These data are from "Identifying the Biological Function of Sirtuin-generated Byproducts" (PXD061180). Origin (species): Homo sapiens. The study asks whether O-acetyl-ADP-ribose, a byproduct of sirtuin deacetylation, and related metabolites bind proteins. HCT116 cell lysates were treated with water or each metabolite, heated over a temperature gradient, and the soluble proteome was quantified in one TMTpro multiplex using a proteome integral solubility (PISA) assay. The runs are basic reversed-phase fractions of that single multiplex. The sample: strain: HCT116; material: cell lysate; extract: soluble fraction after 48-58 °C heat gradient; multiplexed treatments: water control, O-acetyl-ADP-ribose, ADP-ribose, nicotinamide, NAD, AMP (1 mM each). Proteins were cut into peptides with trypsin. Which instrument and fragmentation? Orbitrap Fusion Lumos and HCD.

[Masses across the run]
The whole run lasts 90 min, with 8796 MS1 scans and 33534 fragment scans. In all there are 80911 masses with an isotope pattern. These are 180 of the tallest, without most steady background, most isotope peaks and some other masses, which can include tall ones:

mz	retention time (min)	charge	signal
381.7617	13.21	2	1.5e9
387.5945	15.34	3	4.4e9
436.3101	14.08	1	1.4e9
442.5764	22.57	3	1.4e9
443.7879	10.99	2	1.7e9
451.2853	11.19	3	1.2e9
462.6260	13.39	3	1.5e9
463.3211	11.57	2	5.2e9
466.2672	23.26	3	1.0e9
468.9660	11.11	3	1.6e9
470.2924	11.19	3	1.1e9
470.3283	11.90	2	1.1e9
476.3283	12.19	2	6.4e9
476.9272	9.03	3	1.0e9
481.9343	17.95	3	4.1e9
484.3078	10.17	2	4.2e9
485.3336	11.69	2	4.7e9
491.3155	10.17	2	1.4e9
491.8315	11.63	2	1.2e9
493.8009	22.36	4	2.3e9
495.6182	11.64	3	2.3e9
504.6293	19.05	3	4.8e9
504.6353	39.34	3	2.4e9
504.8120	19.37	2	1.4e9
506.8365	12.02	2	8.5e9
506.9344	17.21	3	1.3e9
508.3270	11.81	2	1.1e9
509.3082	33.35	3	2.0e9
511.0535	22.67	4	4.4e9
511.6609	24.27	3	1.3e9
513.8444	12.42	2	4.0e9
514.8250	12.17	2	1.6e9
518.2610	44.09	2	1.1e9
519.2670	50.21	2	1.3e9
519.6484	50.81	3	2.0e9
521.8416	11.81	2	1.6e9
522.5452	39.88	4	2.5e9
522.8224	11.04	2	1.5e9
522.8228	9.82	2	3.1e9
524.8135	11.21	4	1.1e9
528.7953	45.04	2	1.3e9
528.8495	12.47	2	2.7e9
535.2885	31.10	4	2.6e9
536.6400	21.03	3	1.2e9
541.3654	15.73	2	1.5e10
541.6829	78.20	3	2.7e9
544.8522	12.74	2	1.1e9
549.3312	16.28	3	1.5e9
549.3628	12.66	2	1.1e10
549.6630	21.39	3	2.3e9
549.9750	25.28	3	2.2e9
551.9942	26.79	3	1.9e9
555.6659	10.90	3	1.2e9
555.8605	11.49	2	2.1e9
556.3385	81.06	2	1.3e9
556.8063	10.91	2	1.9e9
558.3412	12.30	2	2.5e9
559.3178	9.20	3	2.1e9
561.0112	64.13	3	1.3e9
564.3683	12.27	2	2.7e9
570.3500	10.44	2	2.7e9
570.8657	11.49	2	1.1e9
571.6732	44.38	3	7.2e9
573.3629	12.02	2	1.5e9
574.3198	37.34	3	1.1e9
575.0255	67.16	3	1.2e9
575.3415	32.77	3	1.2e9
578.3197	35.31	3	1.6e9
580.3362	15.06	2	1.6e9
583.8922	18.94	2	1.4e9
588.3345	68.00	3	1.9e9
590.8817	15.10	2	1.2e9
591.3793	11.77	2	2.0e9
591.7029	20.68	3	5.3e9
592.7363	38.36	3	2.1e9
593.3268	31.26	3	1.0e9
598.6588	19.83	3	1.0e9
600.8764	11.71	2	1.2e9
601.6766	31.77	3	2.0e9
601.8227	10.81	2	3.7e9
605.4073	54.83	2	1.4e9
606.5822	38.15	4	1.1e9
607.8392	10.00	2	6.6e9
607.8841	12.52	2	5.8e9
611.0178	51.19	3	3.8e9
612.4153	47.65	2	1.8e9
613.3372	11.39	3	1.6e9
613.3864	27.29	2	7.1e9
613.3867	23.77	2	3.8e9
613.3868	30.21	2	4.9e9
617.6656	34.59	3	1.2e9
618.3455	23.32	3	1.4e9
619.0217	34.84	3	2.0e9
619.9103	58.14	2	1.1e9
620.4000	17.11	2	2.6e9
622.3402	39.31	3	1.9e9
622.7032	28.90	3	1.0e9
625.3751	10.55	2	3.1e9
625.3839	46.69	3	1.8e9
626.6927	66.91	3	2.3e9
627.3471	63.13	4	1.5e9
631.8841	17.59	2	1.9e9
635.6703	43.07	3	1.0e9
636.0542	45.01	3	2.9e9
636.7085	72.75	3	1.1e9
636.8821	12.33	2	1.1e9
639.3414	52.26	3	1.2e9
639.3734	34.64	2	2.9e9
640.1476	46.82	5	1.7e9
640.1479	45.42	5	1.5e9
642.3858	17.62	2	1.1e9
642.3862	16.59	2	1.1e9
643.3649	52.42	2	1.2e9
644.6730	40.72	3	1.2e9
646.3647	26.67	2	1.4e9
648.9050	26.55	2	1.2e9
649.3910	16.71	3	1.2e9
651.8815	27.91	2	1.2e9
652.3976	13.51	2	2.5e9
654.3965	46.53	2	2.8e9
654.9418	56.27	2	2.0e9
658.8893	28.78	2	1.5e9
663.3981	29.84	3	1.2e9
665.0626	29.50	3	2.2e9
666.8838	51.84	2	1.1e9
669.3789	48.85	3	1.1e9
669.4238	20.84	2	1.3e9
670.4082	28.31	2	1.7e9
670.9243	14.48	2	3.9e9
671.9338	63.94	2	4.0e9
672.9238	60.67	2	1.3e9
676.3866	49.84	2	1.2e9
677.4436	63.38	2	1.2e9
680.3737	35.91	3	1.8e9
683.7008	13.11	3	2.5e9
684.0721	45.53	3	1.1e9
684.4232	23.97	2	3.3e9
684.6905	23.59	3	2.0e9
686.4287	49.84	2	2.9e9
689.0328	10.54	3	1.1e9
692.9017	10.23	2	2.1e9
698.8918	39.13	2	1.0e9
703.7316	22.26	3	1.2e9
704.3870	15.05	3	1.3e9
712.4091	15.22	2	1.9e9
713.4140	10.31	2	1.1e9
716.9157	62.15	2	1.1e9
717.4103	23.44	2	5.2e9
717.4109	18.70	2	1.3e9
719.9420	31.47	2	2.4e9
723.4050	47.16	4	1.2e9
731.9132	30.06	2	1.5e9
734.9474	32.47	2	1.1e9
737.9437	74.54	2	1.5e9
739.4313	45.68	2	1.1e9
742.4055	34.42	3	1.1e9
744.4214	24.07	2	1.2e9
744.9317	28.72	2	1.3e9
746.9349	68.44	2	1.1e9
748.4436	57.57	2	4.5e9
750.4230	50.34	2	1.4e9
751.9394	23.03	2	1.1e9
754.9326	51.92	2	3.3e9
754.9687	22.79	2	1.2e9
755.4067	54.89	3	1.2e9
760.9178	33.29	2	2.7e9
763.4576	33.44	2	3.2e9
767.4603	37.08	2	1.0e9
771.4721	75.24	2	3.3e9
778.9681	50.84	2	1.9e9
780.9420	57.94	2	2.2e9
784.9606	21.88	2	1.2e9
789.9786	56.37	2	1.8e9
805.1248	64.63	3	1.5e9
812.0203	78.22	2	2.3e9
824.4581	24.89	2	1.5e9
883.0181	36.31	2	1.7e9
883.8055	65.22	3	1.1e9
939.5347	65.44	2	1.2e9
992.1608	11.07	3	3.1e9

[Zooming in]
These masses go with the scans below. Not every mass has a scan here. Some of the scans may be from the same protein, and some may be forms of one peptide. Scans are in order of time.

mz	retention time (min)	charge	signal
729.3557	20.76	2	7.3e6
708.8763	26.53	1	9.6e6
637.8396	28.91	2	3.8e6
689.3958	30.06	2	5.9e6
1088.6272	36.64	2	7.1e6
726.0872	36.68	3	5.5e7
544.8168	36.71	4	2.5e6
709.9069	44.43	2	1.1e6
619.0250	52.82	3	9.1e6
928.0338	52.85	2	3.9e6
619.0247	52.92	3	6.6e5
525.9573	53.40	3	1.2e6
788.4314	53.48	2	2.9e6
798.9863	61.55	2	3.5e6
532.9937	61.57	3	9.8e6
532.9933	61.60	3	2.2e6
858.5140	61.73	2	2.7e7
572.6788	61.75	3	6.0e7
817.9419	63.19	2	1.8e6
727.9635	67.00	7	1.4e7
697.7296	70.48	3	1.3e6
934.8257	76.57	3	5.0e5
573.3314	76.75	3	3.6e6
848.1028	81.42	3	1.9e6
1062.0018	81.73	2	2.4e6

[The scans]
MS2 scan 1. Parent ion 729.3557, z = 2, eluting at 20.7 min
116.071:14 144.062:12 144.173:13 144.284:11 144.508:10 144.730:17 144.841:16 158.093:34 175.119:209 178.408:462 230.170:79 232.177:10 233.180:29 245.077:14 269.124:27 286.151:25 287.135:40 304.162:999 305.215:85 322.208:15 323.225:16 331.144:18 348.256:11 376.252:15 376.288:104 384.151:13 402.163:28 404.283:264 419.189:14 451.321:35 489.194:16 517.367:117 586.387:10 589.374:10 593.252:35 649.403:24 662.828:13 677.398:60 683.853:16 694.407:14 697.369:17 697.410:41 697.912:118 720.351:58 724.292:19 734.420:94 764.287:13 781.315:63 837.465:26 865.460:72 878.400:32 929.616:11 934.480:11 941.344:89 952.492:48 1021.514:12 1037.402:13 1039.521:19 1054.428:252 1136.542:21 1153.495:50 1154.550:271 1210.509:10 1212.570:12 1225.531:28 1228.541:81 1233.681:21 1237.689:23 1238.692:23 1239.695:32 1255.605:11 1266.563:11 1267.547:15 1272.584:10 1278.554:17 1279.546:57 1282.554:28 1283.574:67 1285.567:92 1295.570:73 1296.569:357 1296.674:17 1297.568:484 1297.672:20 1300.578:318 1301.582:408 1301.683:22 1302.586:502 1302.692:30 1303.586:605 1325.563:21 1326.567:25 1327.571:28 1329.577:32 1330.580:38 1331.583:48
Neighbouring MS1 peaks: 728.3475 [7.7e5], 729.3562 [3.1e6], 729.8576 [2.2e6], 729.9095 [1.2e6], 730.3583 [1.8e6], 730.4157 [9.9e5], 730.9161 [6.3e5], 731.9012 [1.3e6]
Peaks accounted for: 175.119 (y1), 304.162 (y2), 419.189 (y3), 593.252 (y5), 724.292 (y6), 781.315 (y7), 941.344 (y8), 1054.428 (y9), 404.283 (b1), 517.367 (b2), 677.398 (b3), 734.420 (b4), 865.460 (b5), 952.492 (b6), 1039.521 (b7), 1154.550 (b8), 158.093 (y1-NH3), 286.151 (y2-H2O), 287.135 (y2-NH3), 402.163 (y3-NH3), 489.194 (y4-NH3), 764.287 (y7-NH3), 1037.402 (y9-NH3), 934.480 (b6-H2O), 1021.514 (b7-H2O), 1136.542 (b8-H2O), 376.288 (a1), 649.403 (a3), 837.465 (a5), 720.351 (precursor-H2O²⁺), 331.144 (internal LC(+57.02)G), 305.215 (intact tag)
Possible identities:
* (+304.21)-VLC(+57.02)GMSSDER (99%)
Protein: E3 ubiquitin-protein ligase HECTD1 (HECTD1, Q9ULT8)

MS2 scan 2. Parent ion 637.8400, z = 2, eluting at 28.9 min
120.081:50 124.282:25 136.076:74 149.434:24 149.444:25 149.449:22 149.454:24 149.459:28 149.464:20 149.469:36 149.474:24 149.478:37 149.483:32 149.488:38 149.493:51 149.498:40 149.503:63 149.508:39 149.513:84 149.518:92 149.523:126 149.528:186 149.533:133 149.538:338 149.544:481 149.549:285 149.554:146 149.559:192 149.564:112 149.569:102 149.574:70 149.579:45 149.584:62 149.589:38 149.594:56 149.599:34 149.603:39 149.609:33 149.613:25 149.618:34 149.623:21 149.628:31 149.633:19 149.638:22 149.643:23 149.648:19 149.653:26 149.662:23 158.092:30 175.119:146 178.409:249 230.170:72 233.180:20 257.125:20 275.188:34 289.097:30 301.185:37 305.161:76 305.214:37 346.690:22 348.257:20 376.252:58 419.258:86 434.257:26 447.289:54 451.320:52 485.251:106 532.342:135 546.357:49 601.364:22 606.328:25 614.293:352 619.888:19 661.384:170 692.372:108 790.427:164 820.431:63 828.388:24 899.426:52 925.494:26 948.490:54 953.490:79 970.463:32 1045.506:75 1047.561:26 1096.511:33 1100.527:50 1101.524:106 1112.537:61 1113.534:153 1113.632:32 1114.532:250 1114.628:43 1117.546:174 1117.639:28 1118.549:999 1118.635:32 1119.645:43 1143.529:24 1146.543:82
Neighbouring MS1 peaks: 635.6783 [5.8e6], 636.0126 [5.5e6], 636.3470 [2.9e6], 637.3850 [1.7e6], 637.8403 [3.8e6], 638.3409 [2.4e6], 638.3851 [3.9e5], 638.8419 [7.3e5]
Peaks accounted for: 175.119 (y1), 485.251 (y3), 614.293 (y4), 828.388 (y6), 899.426 (y7), 376.252 (b1), 447.289 (b2), 546.357 (b3), 661.384 (b4), 790.427 (b5), 953.490 (b6), 158.092 (y1-NH3), 305.161 (y2-NH3), 348.257 (a1), 925.494 (a6), 120.081 (immonium F), 136.076 (immonium Y), 305.214 (intact tag)
Possible identities:
* (+304.21)-AAVDEYFR (99%)
Protein: Histone-arginine methyltransferase CARM1 (CARM1, Q86X55)

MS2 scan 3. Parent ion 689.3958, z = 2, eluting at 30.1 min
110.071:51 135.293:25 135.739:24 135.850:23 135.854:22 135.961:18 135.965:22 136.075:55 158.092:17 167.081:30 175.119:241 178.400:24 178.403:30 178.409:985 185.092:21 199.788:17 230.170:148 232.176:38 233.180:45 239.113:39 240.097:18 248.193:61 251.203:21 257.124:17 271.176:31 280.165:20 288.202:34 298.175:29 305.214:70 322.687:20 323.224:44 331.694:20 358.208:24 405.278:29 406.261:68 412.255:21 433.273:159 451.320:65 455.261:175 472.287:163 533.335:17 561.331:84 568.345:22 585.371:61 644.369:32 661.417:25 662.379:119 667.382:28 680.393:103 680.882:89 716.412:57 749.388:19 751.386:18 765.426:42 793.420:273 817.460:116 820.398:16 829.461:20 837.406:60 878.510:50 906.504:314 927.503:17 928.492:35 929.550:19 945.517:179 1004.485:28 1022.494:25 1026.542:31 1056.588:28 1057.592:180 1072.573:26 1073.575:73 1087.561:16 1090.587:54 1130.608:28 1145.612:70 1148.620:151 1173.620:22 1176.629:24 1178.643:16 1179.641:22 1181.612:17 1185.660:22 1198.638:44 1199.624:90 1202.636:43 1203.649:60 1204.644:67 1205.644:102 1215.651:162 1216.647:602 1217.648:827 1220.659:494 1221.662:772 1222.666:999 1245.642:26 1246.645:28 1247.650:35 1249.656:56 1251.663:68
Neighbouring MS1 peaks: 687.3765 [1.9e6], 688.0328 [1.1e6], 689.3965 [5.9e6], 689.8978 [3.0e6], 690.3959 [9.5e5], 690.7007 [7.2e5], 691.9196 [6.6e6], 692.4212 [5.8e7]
Peaks accounted for: 175.119 (y1), 288.202 (y2), 472.287 (y4), 585.371 (y5), 716.412 (y6), 817.460 (y7), 945.517 (y8), 433.273 (b1), 561.331 (b2), 662.379 (b3), 793.420 (b4), 906.504 (b5), 1090.587 (b7), 158.092 (y1-NH3), 271.176 (y2-NH3), 358.208 (y3-NH3), 455.261 (y4-NH3), 568.345 (y5-NH3), 927.503 (y8-H2O), 928.492 (y8-NH3), 644.369 (b3-H2O), 1072.573 (b7-H2O), 1185.660 (b8-H2O), 405.278 (a1), 533.335 (a2), 765.426 (a4), 878.510 (a5), 680.393 (precursor-H2O²⁺), 680.882 (precursor-NH3²⁺), 280.165 (internal LPS-H2O), 298.175 (internal LPS), 305.214 (intact tag)
Possible identities:
* (+304.21)-QQTMLPSIR (99%)
Protein: E3 ubiquitin-protein ligase HECTD1 (HECTD1, Q9ULT8)

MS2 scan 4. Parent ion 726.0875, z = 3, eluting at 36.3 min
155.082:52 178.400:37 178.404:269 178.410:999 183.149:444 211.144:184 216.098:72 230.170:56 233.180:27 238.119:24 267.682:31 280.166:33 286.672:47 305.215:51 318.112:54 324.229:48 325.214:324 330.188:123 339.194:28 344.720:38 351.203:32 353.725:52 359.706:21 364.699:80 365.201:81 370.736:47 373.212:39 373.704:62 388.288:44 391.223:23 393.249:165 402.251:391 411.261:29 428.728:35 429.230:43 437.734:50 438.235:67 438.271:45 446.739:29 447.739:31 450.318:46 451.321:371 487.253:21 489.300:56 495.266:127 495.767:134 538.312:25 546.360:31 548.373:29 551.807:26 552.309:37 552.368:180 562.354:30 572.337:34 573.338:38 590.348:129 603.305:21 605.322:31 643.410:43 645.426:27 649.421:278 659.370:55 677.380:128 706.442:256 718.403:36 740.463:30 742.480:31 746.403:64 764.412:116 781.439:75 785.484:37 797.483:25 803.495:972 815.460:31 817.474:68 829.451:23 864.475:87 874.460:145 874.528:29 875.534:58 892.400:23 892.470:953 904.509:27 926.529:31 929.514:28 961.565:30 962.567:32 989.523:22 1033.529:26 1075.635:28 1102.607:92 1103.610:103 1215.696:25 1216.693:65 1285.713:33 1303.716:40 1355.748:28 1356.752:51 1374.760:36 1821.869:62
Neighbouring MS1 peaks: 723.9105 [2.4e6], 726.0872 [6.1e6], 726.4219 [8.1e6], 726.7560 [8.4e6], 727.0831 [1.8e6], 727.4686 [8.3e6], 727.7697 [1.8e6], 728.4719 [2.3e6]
Peaks accounted for: 451.321 (y1), 552.368 (y2), 649.421 (y3), 325.214 (y3²⁺), 706.442 (y4), 353.725 (y4²⁺), 803.495 (y5), 402.251 (y5²⁺), 874.528 (y6), 961.565 (y7), 489.300 (b2), 590.348 (b3), 677.380 (b4), 764.412 (b5), 892.470 (b6), 989.523 (b7), 1102.607 (b8), 1215.696 (b9), 267.682 (y2-H2O²⁺), 344.720 (y4-H2O²⁺), 785.484 (y5-H2O), 393.249 (y5-H2O²⁺), 572.337 (b3-H2O), 659.370 (b4-H2O), 746.403 (b5-H2O), 874.460 (b6-H2O), 1355.748 (b11-H2O), 562.354 (a3), 864.475 (a6), 155.082 (internal PG), 183.149 (internal PI-CO), 211.144 (internal PI), 216.098 (internal SQ), 324.229 (internal PIL), 411.261 (internal PILS), 305.215 (intact tag), 962.567 (y7+i), 1103.610 (b8+i)
Possible identities:
* (+304.21)-PSTSSQPILSAPGPTK(+304.21) (99%)
Protein: E3 ubiquitin-protein ligase HECTD1 (HECTD1, Q9ULT8)

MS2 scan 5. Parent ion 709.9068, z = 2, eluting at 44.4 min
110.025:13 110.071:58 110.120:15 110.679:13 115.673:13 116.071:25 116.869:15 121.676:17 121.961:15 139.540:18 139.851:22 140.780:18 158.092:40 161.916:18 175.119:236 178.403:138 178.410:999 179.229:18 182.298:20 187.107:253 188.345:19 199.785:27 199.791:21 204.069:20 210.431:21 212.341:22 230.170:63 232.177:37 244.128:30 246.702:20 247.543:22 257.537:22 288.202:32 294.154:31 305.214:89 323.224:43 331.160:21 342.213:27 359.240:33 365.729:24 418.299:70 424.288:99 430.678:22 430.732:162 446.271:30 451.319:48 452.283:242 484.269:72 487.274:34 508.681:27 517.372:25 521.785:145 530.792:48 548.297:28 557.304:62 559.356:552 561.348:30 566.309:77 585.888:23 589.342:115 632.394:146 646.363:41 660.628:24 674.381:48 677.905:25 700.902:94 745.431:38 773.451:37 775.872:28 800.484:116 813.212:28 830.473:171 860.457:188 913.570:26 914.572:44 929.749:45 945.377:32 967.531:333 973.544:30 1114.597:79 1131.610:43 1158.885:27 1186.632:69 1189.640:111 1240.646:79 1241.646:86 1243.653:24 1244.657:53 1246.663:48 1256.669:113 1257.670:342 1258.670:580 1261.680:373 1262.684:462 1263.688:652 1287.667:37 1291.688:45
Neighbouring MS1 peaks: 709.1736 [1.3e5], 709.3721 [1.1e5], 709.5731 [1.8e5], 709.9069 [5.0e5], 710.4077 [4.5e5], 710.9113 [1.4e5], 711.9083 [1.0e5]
Peaks accounted for: 175.119 (y1), 288.202 (y2), 359.240 (y3), 446.271 (y4), 559.356 (y5), 674.381 (y6), 773.451 (y7), 830.473 (y8), 967.531 (y9), 484.269 (y9²⁺), 452.283 (b1), 589.342 (b2), 646.363 (b3), 745.431 (b4), 860.457 (b5), 430.732 (b5²⁺), 973.544 (b6), 487.274 (b6²⁺), 530.792 (b7²⁺), 1131.610 (b8), 566.309 (b8²⁺), 158.092 (y1-NH3), 342.213 (y3-NH3), 521.785 (b7-H2O²⁺), 557.304 (b8-H2O²⁺), 424.288 (a1), 561.348 (a2), 700.902 (precursor-H2O²⁺), 294.154 (internal HGV), 110.071 (immonium H), 305.214 (intact tag)
Possible identities:
* (+304.21)-FHGVDLSALR (99%)
Protein: Histone-arginine methyltransferase CARM1 (CARM1, Q86X55)

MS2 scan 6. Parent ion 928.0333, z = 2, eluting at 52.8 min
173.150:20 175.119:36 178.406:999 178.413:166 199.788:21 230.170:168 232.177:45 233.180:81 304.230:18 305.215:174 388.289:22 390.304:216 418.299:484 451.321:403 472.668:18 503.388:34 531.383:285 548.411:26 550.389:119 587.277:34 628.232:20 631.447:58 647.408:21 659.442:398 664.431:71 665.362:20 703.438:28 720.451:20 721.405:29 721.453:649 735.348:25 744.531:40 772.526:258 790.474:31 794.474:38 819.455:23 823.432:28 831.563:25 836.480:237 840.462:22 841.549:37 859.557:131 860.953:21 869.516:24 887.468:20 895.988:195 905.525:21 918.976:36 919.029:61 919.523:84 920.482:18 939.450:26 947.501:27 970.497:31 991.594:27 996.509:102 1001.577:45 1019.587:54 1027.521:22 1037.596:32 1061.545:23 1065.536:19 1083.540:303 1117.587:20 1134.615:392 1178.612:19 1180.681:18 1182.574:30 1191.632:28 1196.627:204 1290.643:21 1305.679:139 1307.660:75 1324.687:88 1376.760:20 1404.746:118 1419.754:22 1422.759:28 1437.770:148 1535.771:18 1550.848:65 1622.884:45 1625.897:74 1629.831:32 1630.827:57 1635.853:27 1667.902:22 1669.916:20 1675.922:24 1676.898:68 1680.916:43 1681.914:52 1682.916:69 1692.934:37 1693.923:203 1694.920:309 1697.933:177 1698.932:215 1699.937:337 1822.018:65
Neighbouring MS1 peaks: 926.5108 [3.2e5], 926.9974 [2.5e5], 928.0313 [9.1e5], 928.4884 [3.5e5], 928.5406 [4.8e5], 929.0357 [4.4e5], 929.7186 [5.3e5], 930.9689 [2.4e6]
Peaks accounted for: 451.321 (y1), 550.389 (y2), 664.431 (y3), 721.453 (y4), 836.480 (y5), 996.509 (y6), 1083.540 (y7), 1196.627 (y8), 1324.687 (y9), 1437.770 (y10), 418.299 (b1), 531.383 (b2), 659.442 (b3), 772.526 (b4), 859.557 (b5), 1019.587 (b6), 1134.615 (b7), 1191.632 (b8), 1305.679 (b9), 1404.746 (b10), 647.408 (y3-NH3), 703.438 (y4-H2O), 819.455 (y5-NH3), 1065.536 (y7-H2O), 1178.612 (y8-H2O), 1307.660 (y9-NH3), 1419.754 (y10-H2O), 841.549 (b5-H2O), 1001.577 (b6-H2O), 1117.587 (b7-NH3), 390.304 (a1), 503.388 (a2), 631.447 (a3), 744.531 (a4), 831.563 (a5), 991.594 (a6), 1376.760 (a10), 919.029 (precursor-H2O²⁺), 919.523 (precursor-NH3²⁺), 305.215 (intact tag)
Possible identities:
* (+304.21)-LLQLSC(+57.02)N(+0.98)GNVK(+304.21) (99%)
Protein: E3 ubiquitin-protein ligase HECTD1 (HECTD1, Q9ULT8)

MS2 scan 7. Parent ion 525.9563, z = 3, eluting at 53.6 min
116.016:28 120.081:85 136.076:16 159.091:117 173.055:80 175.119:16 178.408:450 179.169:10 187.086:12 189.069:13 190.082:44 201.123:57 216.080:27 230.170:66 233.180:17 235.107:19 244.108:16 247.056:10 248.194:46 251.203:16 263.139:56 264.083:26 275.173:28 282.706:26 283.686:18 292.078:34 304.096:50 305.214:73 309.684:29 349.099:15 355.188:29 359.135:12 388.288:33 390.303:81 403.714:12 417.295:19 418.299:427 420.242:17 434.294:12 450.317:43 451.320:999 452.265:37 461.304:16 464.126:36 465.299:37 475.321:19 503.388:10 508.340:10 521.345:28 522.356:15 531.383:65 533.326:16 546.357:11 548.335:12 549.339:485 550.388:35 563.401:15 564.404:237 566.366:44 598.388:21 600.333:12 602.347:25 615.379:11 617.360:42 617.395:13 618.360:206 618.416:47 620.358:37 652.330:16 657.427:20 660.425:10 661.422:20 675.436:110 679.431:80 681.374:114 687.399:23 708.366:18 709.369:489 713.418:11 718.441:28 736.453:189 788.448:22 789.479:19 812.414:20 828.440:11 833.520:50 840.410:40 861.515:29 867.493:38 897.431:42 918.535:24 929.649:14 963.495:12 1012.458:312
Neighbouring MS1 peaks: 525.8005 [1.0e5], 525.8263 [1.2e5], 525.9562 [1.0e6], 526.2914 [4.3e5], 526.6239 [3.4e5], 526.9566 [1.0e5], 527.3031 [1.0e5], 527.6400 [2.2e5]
Peaks accounted for: 451.320 (y1), 564.404 (y2), 282.706 (y2²⁺), 679.431 (y3), 736.453 (y4), 867.493 (y5), 418.299 (b1), 549.339 (b2), 709.369 (b3), 840.410 (b4), 897.431 (b5), 1012.458 (b6), 434.294 (y1-NH3), 661.422 (y3-H2O), 718.441 (y4-H2O), 390.303 (a1), 521.345 (a2), 681.374 (a3), 812.414 (a4), 173.055 (internal GD), 189.069 (internal MG), 264.083 (internal MC(+57.02)-CO), 292.078 (internal MC(+57.02)), 304.096 (internal MGD), 349.099 (internal C(+57.02)MG), 464.126 (internal C(+57.02)MGD), 305.214 (intact tag)
Possible identities:
* (+304.21)-LMC(+57.02)MGDIK(+304.21) (99%)
Protein: E3 ubiquitin-protein ligase HECTD1 (HECTD1, Q9ULT8)

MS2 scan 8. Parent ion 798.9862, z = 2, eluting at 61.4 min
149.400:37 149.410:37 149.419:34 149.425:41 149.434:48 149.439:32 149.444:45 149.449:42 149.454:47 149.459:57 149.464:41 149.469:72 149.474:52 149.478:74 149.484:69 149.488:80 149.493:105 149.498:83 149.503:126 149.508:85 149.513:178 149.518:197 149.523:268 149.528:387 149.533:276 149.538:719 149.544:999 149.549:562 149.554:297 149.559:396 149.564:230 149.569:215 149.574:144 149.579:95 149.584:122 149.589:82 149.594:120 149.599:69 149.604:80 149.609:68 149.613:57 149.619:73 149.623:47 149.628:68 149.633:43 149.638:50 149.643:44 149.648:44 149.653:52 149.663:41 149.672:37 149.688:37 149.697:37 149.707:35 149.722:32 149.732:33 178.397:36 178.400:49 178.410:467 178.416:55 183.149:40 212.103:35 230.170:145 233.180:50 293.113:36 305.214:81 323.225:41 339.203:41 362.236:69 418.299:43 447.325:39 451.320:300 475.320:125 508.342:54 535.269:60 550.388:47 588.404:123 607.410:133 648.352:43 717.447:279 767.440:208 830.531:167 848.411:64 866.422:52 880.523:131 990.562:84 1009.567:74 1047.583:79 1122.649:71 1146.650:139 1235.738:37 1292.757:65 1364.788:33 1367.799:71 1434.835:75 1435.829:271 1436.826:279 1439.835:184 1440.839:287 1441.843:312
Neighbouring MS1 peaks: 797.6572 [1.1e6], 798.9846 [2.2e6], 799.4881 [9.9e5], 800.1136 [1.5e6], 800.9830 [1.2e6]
Peaks accounted for: 451.320 (y1), 550.388 (y2), 607.410 (y3), 767.440 (y4), 880.523 (y5), 1009.567 (y6), 1122.649 (y7), 1235.738 (y8), 362.236 (b1), 475.320 (b2), 588.404 (b3), 717.447 (b4), 830.531 (b5), 990.562 (b6), 1047.583 (b7), 1146.650 (b8), 447.325 (a2), 305.214 (intact tag)
Possible identities:
* (+304.21)-GLLEIC(+57.02)GVK(+304.21) (99%)
Protein: Prostaglandin reductase 1 (PTGR1, Q14914)

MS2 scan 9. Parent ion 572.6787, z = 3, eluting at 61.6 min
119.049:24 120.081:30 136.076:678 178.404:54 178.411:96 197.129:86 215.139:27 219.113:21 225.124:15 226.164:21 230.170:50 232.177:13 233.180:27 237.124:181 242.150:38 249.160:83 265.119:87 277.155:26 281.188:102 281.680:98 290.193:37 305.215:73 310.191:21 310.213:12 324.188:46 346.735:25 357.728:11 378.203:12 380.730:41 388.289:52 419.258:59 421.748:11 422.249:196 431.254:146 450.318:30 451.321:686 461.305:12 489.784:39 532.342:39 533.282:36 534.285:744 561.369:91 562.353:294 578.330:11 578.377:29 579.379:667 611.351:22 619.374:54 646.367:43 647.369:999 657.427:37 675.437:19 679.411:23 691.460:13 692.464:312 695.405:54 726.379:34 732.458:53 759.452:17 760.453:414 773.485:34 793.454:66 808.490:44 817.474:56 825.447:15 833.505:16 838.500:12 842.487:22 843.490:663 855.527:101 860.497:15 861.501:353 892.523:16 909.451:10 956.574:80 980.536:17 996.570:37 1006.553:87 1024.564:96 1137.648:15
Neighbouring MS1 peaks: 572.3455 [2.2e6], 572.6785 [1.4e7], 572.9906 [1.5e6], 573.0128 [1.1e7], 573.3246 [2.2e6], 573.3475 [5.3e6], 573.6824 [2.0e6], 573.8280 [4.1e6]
Peaks accounted for: 451.321 (y1), 226.164 (y1²⁺), 579.379 (y2), 290.193 (y2²⁺), 692.464 (y3), 346.735 (y3²⁺), 855.527 (y4), 956.574 (y5), 419.258 (b1), 534.285 (b2), 647.369 (b3), 760.453 (b4), 861.501 (b5), 1024.564 (b6), 1137.648 (b7), 561.369 (y2-H2O), 562.353 (y2-NH3), 281.680 (y2-NH3²⁺), 675.437 (y3-NH3), 838.500 (y4-NH3), 843.490 (b5-H2O), 1006.553 (b6-H2O), 619.374 (a3), 732.458 (a4), 833.505 (a5), 996.570 (a6), 197.129 (internal IT-H2O), 215.139 (internal IT), 237.124 (internal TY-CO), 242.150 (internal LQ), 249.160 (internal YL-CO), 265.119 (internal TY), 277.155 (internal YL), 378.203 (internal ITY), 136.076 (immonium Y), 305.215 (intact tag)
Possible identities:
* (+304.21)-NDLITYLQK(+304.21) (99%)
Protein: E3 ubiquitin-protein ligase HECTD1 (HECTD1, Q9ULT8)

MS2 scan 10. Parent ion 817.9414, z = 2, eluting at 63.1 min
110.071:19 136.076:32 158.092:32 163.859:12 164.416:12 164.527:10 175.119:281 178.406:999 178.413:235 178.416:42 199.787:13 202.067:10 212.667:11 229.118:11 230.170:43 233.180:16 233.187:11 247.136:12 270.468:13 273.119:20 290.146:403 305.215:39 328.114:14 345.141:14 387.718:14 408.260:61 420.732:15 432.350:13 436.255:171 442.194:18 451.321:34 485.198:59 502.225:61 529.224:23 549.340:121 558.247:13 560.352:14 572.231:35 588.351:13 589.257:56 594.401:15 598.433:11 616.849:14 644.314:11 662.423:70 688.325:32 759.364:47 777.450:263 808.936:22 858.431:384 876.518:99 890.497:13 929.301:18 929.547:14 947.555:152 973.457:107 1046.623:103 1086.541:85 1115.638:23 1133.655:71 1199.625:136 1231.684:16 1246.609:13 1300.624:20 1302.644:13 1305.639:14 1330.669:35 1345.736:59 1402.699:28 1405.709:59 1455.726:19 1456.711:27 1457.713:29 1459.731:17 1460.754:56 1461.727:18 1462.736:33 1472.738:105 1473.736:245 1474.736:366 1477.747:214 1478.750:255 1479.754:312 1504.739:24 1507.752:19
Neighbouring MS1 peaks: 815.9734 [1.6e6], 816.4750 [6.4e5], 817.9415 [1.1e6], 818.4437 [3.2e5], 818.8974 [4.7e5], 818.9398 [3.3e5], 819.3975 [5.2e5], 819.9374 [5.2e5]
Peaks accounted for: 175.119 (y1), 290.146 (y2), 502.225 (y4), 589.257 (y5), 688.325 (y6), 759.364 (y7), 858.431 (y8), 973.457 (y9), 1086.541 (y10), 1199.625 (y11), 436.255 (b1), 549.340 (b2), 662.423 (b3), 777.450 (b4), 876.518 (b5), 947.555 (b6), 1046.623 (b7), 1133.655 (b8), 1345.736 (b10), 1460.754 (b11), 158.092 (y1-NH3), 273.119 (y2-NH3), 485.198 (y4-NH3), 572.231 (y5-NH3), 929.547 (b6-H2O), 1115.638 (b8-H2O), 408.260 (a1), 808.936 (precursor-H2O²⁺), 229.118 (internal LD), 328.114 (internal PDD), 305.215 (intact tag)
Possible identities:
* (+304.21)-MLLDVAVSPDDR (99%)
Protein: tRNA (guanine-N(7)-)-methyltransferase non-catalytic subunit WDR4 (WDR4, P57081)

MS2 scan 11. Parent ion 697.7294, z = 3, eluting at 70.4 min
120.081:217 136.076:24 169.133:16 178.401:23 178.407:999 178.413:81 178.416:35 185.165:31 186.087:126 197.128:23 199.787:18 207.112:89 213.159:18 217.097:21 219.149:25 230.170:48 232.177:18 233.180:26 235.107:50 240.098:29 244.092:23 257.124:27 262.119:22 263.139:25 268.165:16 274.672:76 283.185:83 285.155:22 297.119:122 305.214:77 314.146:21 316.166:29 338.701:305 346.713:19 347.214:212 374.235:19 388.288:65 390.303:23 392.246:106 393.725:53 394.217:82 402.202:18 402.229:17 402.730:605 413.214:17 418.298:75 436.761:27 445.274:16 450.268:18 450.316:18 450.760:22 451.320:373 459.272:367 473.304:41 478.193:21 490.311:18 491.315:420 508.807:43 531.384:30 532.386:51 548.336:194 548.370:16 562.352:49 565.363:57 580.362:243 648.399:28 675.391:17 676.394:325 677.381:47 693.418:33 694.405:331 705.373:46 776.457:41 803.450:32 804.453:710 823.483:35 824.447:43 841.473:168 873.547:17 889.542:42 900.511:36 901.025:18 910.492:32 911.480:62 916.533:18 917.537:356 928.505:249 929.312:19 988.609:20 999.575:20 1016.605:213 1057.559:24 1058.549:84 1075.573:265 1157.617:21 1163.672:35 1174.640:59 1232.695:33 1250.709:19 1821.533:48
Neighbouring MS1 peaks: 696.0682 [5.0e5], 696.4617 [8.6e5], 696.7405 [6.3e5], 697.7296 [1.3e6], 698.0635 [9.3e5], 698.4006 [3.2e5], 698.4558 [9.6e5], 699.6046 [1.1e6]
Peaks accounted for: 451.320 (y1), 580.362 (y2), 694.405 (y3), 841.473 (y4), 928.505 (y5), 1075.573 (y6), 1174.640 (y7), 392.246 (b1), 491.315 (b2), 548.336 (b3), 676.394 (b4), 804.453 (b5), 917.537 (b6), 1016.605 (b7), 1163.672 (b8), 1250.709 (b9), 562.352 (y2-H2O), 677.381 (y3-NH3), 338.701 (y3-H2O²⁺), 824.447 (y4-NH3), 910.492 (y5-H2O), 911.480 (y5-NH3), 1057.559 (y6-H2O), 1058.549 (y6-NH3), 1157.617 (y7-NH3), 473.304 (b2-H2O), 900.511 (b6-NH3), 999.575 (b7-NH3), 1232.695 (b9-H2O), 648.399 (a4), 776.457 (a5), 889.542 (a6), 988.609 (a7), 185.165 (internal LV-CO), 186.087 (internal GQ), 207.112 (internal FS-CO), 213.159 (internal LV), 217.097 (internal FS-H2O), 235.107 (internal FS), 244.092 (internal NE), 257.124 (internal QQ), 262.119 (internal FN), 285.155 (internal VGQ), 314.146 (internal GQQ), 413.214 (internal VGQQ), 478.193 (internal SFNE), 120.081 (immonium F), 305.214 (intact tag)
Possible identities:
* (+304.21)-SVGQQLVFSFNEK(+304.21) (99%)
Protein: Vesicle-fusing ATPase (NSF, P46459)

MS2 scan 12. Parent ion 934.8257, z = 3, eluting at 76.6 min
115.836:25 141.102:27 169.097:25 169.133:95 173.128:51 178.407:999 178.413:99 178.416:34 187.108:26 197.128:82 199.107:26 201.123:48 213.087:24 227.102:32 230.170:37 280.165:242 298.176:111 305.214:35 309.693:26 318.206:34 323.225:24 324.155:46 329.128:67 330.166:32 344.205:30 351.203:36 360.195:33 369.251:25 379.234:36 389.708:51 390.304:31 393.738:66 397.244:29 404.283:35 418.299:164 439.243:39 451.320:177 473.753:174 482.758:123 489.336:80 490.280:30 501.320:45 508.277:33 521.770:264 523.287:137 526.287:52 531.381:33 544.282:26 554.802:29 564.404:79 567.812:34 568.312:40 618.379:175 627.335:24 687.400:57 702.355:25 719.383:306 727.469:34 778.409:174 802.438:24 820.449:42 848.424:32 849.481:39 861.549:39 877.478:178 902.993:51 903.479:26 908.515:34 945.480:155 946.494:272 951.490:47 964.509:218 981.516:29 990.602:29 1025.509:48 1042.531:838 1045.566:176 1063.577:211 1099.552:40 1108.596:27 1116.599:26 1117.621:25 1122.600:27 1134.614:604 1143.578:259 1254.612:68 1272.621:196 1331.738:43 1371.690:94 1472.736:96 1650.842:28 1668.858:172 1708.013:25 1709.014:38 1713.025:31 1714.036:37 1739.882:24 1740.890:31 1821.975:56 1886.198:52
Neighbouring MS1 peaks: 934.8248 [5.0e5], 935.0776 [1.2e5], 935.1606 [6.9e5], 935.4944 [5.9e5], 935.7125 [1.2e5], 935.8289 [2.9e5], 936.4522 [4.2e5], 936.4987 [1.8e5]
Peaks accounted for: 719.383 (y7), 360.195 (y7²⁺), 848.424 (y8), 945.480 (y9), 1042.531 (y10), 521.770 (y10²⁺), 1143.578 (y11), 1272.621 (y12), 1371.690 (y13), 1472.736 (y14), 1668.858 (y16), 1739.882 (y17), 418.299 (b1), 489.336 (b2), 618.379 (b3), 778.409 (b4), 877.478 (b5), 964.509 (b6), 1063.577 (b7), 1134.614 (b8), 702.355 (y7-NH3), 1025.509 (y10-NH3), 1254.612 (y12-H2O), 1650.842 (y16-H2O), 946.494 (b6-H2O), 1045.566 (b7-H2O), 1116.599 (b8-H2O), 390.304 (a1), 849.481 (a5), 141.102 (internal AP-CO), 169.097 (internal AP), 169.133 (internal PV-CO), 173.128 (internal VT-CO), 187.108 (internal VS), 197.128 (internal PV), 199.107 (internal TP), 201.123 (internal VT), 227.102 (internal PE), 280.165 (internal PVT-H2O), 298.176 (internal PVT), 324.155 (internal PPE), 330.166 (internal TVE), 397.244 (internal PVTV), 526.287 (internal PVTVE), 627.335 (internal PVTVET), 305.214 (intact tag), 1740.890 (y17+i)
Possible identities:
* (+304.21)-LAEC(+57.02)VSVAPVTVETPPEPGATAFR (99%)
Protein: Docking protein 1 (DOK1, Q99704)

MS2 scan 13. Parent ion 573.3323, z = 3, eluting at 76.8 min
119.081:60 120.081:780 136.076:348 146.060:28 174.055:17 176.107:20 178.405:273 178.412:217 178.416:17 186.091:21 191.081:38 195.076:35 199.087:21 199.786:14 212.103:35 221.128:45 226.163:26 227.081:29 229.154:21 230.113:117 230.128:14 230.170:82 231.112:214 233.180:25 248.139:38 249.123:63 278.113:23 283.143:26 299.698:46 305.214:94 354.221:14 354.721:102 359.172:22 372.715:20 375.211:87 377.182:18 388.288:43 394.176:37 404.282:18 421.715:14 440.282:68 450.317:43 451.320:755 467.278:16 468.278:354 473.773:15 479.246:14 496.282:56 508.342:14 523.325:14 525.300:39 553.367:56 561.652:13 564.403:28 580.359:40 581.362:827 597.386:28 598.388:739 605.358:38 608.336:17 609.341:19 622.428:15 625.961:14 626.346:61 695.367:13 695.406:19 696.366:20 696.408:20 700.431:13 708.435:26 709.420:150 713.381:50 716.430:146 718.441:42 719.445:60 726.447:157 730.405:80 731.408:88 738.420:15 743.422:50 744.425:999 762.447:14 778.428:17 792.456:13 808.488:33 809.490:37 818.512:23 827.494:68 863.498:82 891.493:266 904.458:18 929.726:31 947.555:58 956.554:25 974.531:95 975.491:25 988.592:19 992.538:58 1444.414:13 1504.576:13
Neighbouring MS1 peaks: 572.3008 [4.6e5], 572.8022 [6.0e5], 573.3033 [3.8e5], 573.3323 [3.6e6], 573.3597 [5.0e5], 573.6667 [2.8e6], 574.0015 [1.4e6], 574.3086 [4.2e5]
Peaks accounted for: 451.320 (y1), 226.163 (y1²⁺), 598.388 (y2), 299.698 (y2²⁺), 726.447 (y3), 827.494 (y4), 468.278 (b1), 581.362 (b2), 744.425 (b3), 891.493 (b4), 992.538 (b5), 708.435 (y3-H2O), 709.420 (y3-NH3), 809.490 (y4-H2O), 956.554 (y5-H2O), 974.531 (b5-H2O), 440.282 (a1), 553.367 (a2), 716.430 (a3), 863.498 (a4), 212.103 (internal TQ-H2O), 221.128 (internal FT-CO), 230.113 (internal TQ), 231.112 (internal FT-H2O), 249.123 (internal FT), 359.172 (internal FTQ-H2O), 377.182 (internal FTQ), 120.081 (immonium F), 136.076 (immonium Y), 305.214 (intact tag)
Possible identities:
* (+304.21)-YLYFTQFK(+304.21) (99%)
Protein: Myeloid-derived growth factor (MYDGF, Q969H8)

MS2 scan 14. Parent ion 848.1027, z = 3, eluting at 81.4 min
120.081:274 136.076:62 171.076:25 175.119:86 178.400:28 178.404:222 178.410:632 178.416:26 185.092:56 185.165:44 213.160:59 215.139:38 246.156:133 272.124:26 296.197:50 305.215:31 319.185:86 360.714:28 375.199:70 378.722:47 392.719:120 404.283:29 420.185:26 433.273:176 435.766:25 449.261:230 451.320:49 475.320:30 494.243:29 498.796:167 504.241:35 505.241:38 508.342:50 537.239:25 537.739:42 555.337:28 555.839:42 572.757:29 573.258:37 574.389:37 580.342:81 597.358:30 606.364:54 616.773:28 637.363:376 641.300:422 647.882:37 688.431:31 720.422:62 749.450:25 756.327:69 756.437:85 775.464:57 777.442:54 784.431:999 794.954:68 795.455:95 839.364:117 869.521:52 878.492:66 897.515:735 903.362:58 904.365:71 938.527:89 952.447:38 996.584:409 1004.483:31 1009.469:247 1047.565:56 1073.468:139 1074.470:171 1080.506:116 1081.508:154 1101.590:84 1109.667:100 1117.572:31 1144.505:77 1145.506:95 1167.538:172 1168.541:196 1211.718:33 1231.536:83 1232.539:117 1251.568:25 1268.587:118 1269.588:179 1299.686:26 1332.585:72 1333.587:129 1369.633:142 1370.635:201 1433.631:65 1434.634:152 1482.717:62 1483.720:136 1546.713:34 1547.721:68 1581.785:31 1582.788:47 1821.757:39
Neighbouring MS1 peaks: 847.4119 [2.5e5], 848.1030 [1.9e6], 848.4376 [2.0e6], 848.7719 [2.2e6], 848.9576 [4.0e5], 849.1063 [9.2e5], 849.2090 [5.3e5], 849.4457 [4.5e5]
Peaks accounted for: 175.119 (y1), 246.156 (y2), 375.199 (y3), 504.241 (y4), 641.300 (y5), 756.327 (y6), 903.362 (y7), 1073.468 (y9), 537.239 (y9²⁺), 1144.505 (y10), 572.757 (y10²⁺), 1231.536 (y11), 1332.585 (y12), 1433.631 (y13), 1546.713 (y14), 433.273 (b1), 580.342 (b2), 637.363 (b3), 784.431 (b4), 897.515 (b5), 996.584 (b6), 1109.667 (b7), 839.364 (y7-CH4SO), 952.447 (y8-CH4SO), 1009.469 (y9-CH4SO), 505.241 (y9-CH4SO²⁺), 1080.506 (y10-CH4SO), 1167.538 (y11-CH4SO), 1268.587 (y12-CH4SO), 1369.633 (y13-CH4SO), 1482.717 (y14-CH4SO), 1581.785 (y15-CH4SO), 756.437 (a4), 869.521 (a5), 185.165 (internal IV-CO), 213.160 (internal IV), 215.139 (internal LT), 120.081 (immonium F), 305.215 (intact tag), 573.258 (y10²⁺+i), 1074.470 (y9+i), 1081.508 (y10-CH4SO+i), 1145.506 (y10+i), 1168.541 (y11-CH4SO+i), 1232.539 (y11+i), 1269.588 (y12-CH4SO+i), 1370.635 (y13-CH4SO+i), 1582.788 (y15-CH4SO+i)
Possible identities:
* (+304.21)-QFGFIVLTTSAGIM(+15.99)DHEEAR (99%)
Protein: Small ribosomal subunit protein uS8 (RPS15A, P62244)

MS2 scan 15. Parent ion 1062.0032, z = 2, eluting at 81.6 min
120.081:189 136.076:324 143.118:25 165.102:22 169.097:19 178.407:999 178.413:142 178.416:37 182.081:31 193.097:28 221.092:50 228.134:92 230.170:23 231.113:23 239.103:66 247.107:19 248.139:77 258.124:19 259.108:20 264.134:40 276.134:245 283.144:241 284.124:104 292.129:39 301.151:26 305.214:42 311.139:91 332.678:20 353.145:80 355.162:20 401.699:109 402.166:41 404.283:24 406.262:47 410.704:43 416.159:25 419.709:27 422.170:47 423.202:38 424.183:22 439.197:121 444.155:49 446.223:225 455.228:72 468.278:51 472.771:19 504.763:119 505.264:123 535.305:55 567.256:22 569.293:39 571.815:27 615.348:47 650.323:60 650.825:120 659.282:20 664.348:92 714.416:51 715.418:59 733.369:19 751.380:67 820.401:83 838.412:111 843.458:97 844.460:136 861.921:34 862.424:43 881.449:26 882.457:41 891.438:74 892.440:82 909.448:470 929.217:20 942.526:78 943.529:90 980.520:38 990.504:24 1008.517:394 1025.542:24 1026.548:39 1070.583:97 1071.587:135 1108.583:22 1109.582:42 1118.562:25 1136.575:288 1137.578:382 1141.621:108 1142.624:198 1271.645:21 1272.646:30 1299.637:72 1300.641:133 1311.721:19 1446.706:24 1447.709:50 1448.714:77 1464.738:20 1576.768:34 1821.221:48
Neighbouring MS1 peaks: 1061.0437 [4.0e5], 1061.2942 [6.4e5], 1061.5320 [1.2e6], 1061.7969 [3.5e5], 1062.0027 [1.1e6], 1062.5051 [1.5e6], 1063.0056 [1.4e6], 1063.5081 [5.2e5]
Peaks accounted for: 182.081 (y1), 239.103 (y2), 402.166 (y3), 406.262 (b1), 535.305 (b2), 664.348 (b3), 751.380 (b4), 838.412 (b5), 909.448 (b6), 1008.517 (b7), 1136.575 (b8), 1299.637 (b9), 1446.706 (b10), 221.092 (y2-H2O), 733.369 (b4-H2O), 820.401 (b5-H2O), 891.438 (b6-H2O), 990.504 (b7-H2O), 1118.562 (b8-H2O), 881.449 (a6), 980.520 (a7), 1108.583 (a8), 1271.645 (a9), 423.202 (internal FQF), 439.197 (internal QYF), 567.256 (internal QYFQ), 120.081 (immonium F), 136.076 (immonium Y), 305.214 (intact tag), 892.440 (b6-H2O+i), 1137.578 (b8+i), 1272.646 (a9+i)
Possible identities:
* (+304.21)-TEESSAVQYFQFYGY (99%)
Protein: Histone-arginine methyltransferase CARM1 (CARM1, Q86X55)

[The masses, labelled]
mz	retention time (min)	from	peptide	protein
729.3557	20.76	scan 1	(+304.21)-VLC(+57.02)GMSSDER	HECTD1
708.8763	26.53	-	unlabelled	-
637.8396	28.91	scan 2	(+304.21)-AAVDEYFR	CARM1
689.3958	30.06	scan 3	(+304.21)-QQTMLPSIR	HECTD1
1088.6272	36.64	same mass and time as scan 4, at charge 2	(+304.21)-PSTSSQPILSAPGPTK(+304.21)	HECTD1
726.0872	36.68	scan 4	(+304.21)-PSTSSQPILSAPGPTK(+304.21)	HECTD1
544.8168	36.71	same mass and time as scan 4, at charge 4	(+304.21)-PSTSSQPILSAPGPTK(+304.21)	HECTD1
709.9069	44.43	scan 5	(+304.21)-FHGVDLSALR	CARM1
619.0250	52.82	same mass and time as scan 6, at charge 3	(+304.21)-LLQLSC(+57.02)N(+0.98)GNVK(+304.21)	HECTD1
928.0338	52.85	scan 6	(+304.21)-LLQLSC(+57.02)N(+0.98)GNVK(+304.21)	HECTD1
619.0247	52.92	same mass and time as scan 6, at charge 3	(+304.21)-LLQLSC(+57.02)N(+0.98)GNVK(+304.21)	HECTD1
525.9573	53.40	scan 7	(+304.21)-LMC(+57.02)MGDIK(+304.21)	HECTD1
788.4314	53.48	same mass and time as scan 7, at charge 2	(+304.21)-LMC(+57.02)MGDIK(+304.21)	HECTD1
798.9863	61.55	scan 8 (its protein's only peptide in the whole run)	(+304.21)-GLLEIC(+57.02)GVK(+304.21)	PTGR1 (rests on one peptide)
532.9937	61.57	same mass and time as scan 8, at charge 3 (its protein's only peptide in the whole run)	(+304.21)-GLLEIC(+57.02)GVK(+304.21)	PTGR1 (rests on one peptide)
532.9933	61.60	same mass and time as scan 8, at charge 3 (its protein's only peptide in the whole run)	(+304.21)-GLLEIC(+57.02)GVK(+304.21)	PTGR1 (rests on one peptide)
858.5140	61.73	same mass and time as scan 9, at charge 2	(+304.21)-NDLITYLQK(+304.21)	HECTD1
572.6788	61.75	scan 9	(+304.21)-NDLITYLQK(+304.21)	HECTD1
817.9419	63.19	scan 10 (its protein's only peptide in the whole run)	(+304.21)-MLLDVAVSPDDR	WDR4 (rests on one peptide)
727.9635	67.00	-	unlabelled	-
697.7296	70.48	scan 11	(+304.21)-SVGQQLVFSFNEK(+304.21)	NSF
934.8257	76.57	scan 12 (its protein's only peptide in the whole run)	(+304.21)-LAEC(+57.02)VSVAPVTVETPPEPGATAFR	DOK1 (rests on one peptide)
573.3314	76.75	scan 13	(+304.21)-YLYFTQFK(+304.21)	MYDGF
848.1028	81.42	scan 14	(+304.21)-QFGFIVLTTSAGIM(+15.99)DHEEAR	RPS15A
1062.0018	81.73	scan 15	(+304.21)-TEESSAVQYFQFYGY	CARM1

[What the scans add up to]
- Scans 1, 3, 4, 6, 7 and 9: 6 peptides of E3 ubiquitin-protein ligase HECTD1 (HECTD1, Q9ULT8). These scans cover residues 533-541, 737-752, 1850-1860, 1911-1919, 2273-2280 and 2526-2535 of its 2610 residues.
- Scans 2, 5 and 15: 3 peptides of Histone-arginine methyltransferase CARM1 (CARM1, Q86X55). These scans cover residues 141-155, 318-327 and 329-336 of its 608 residues.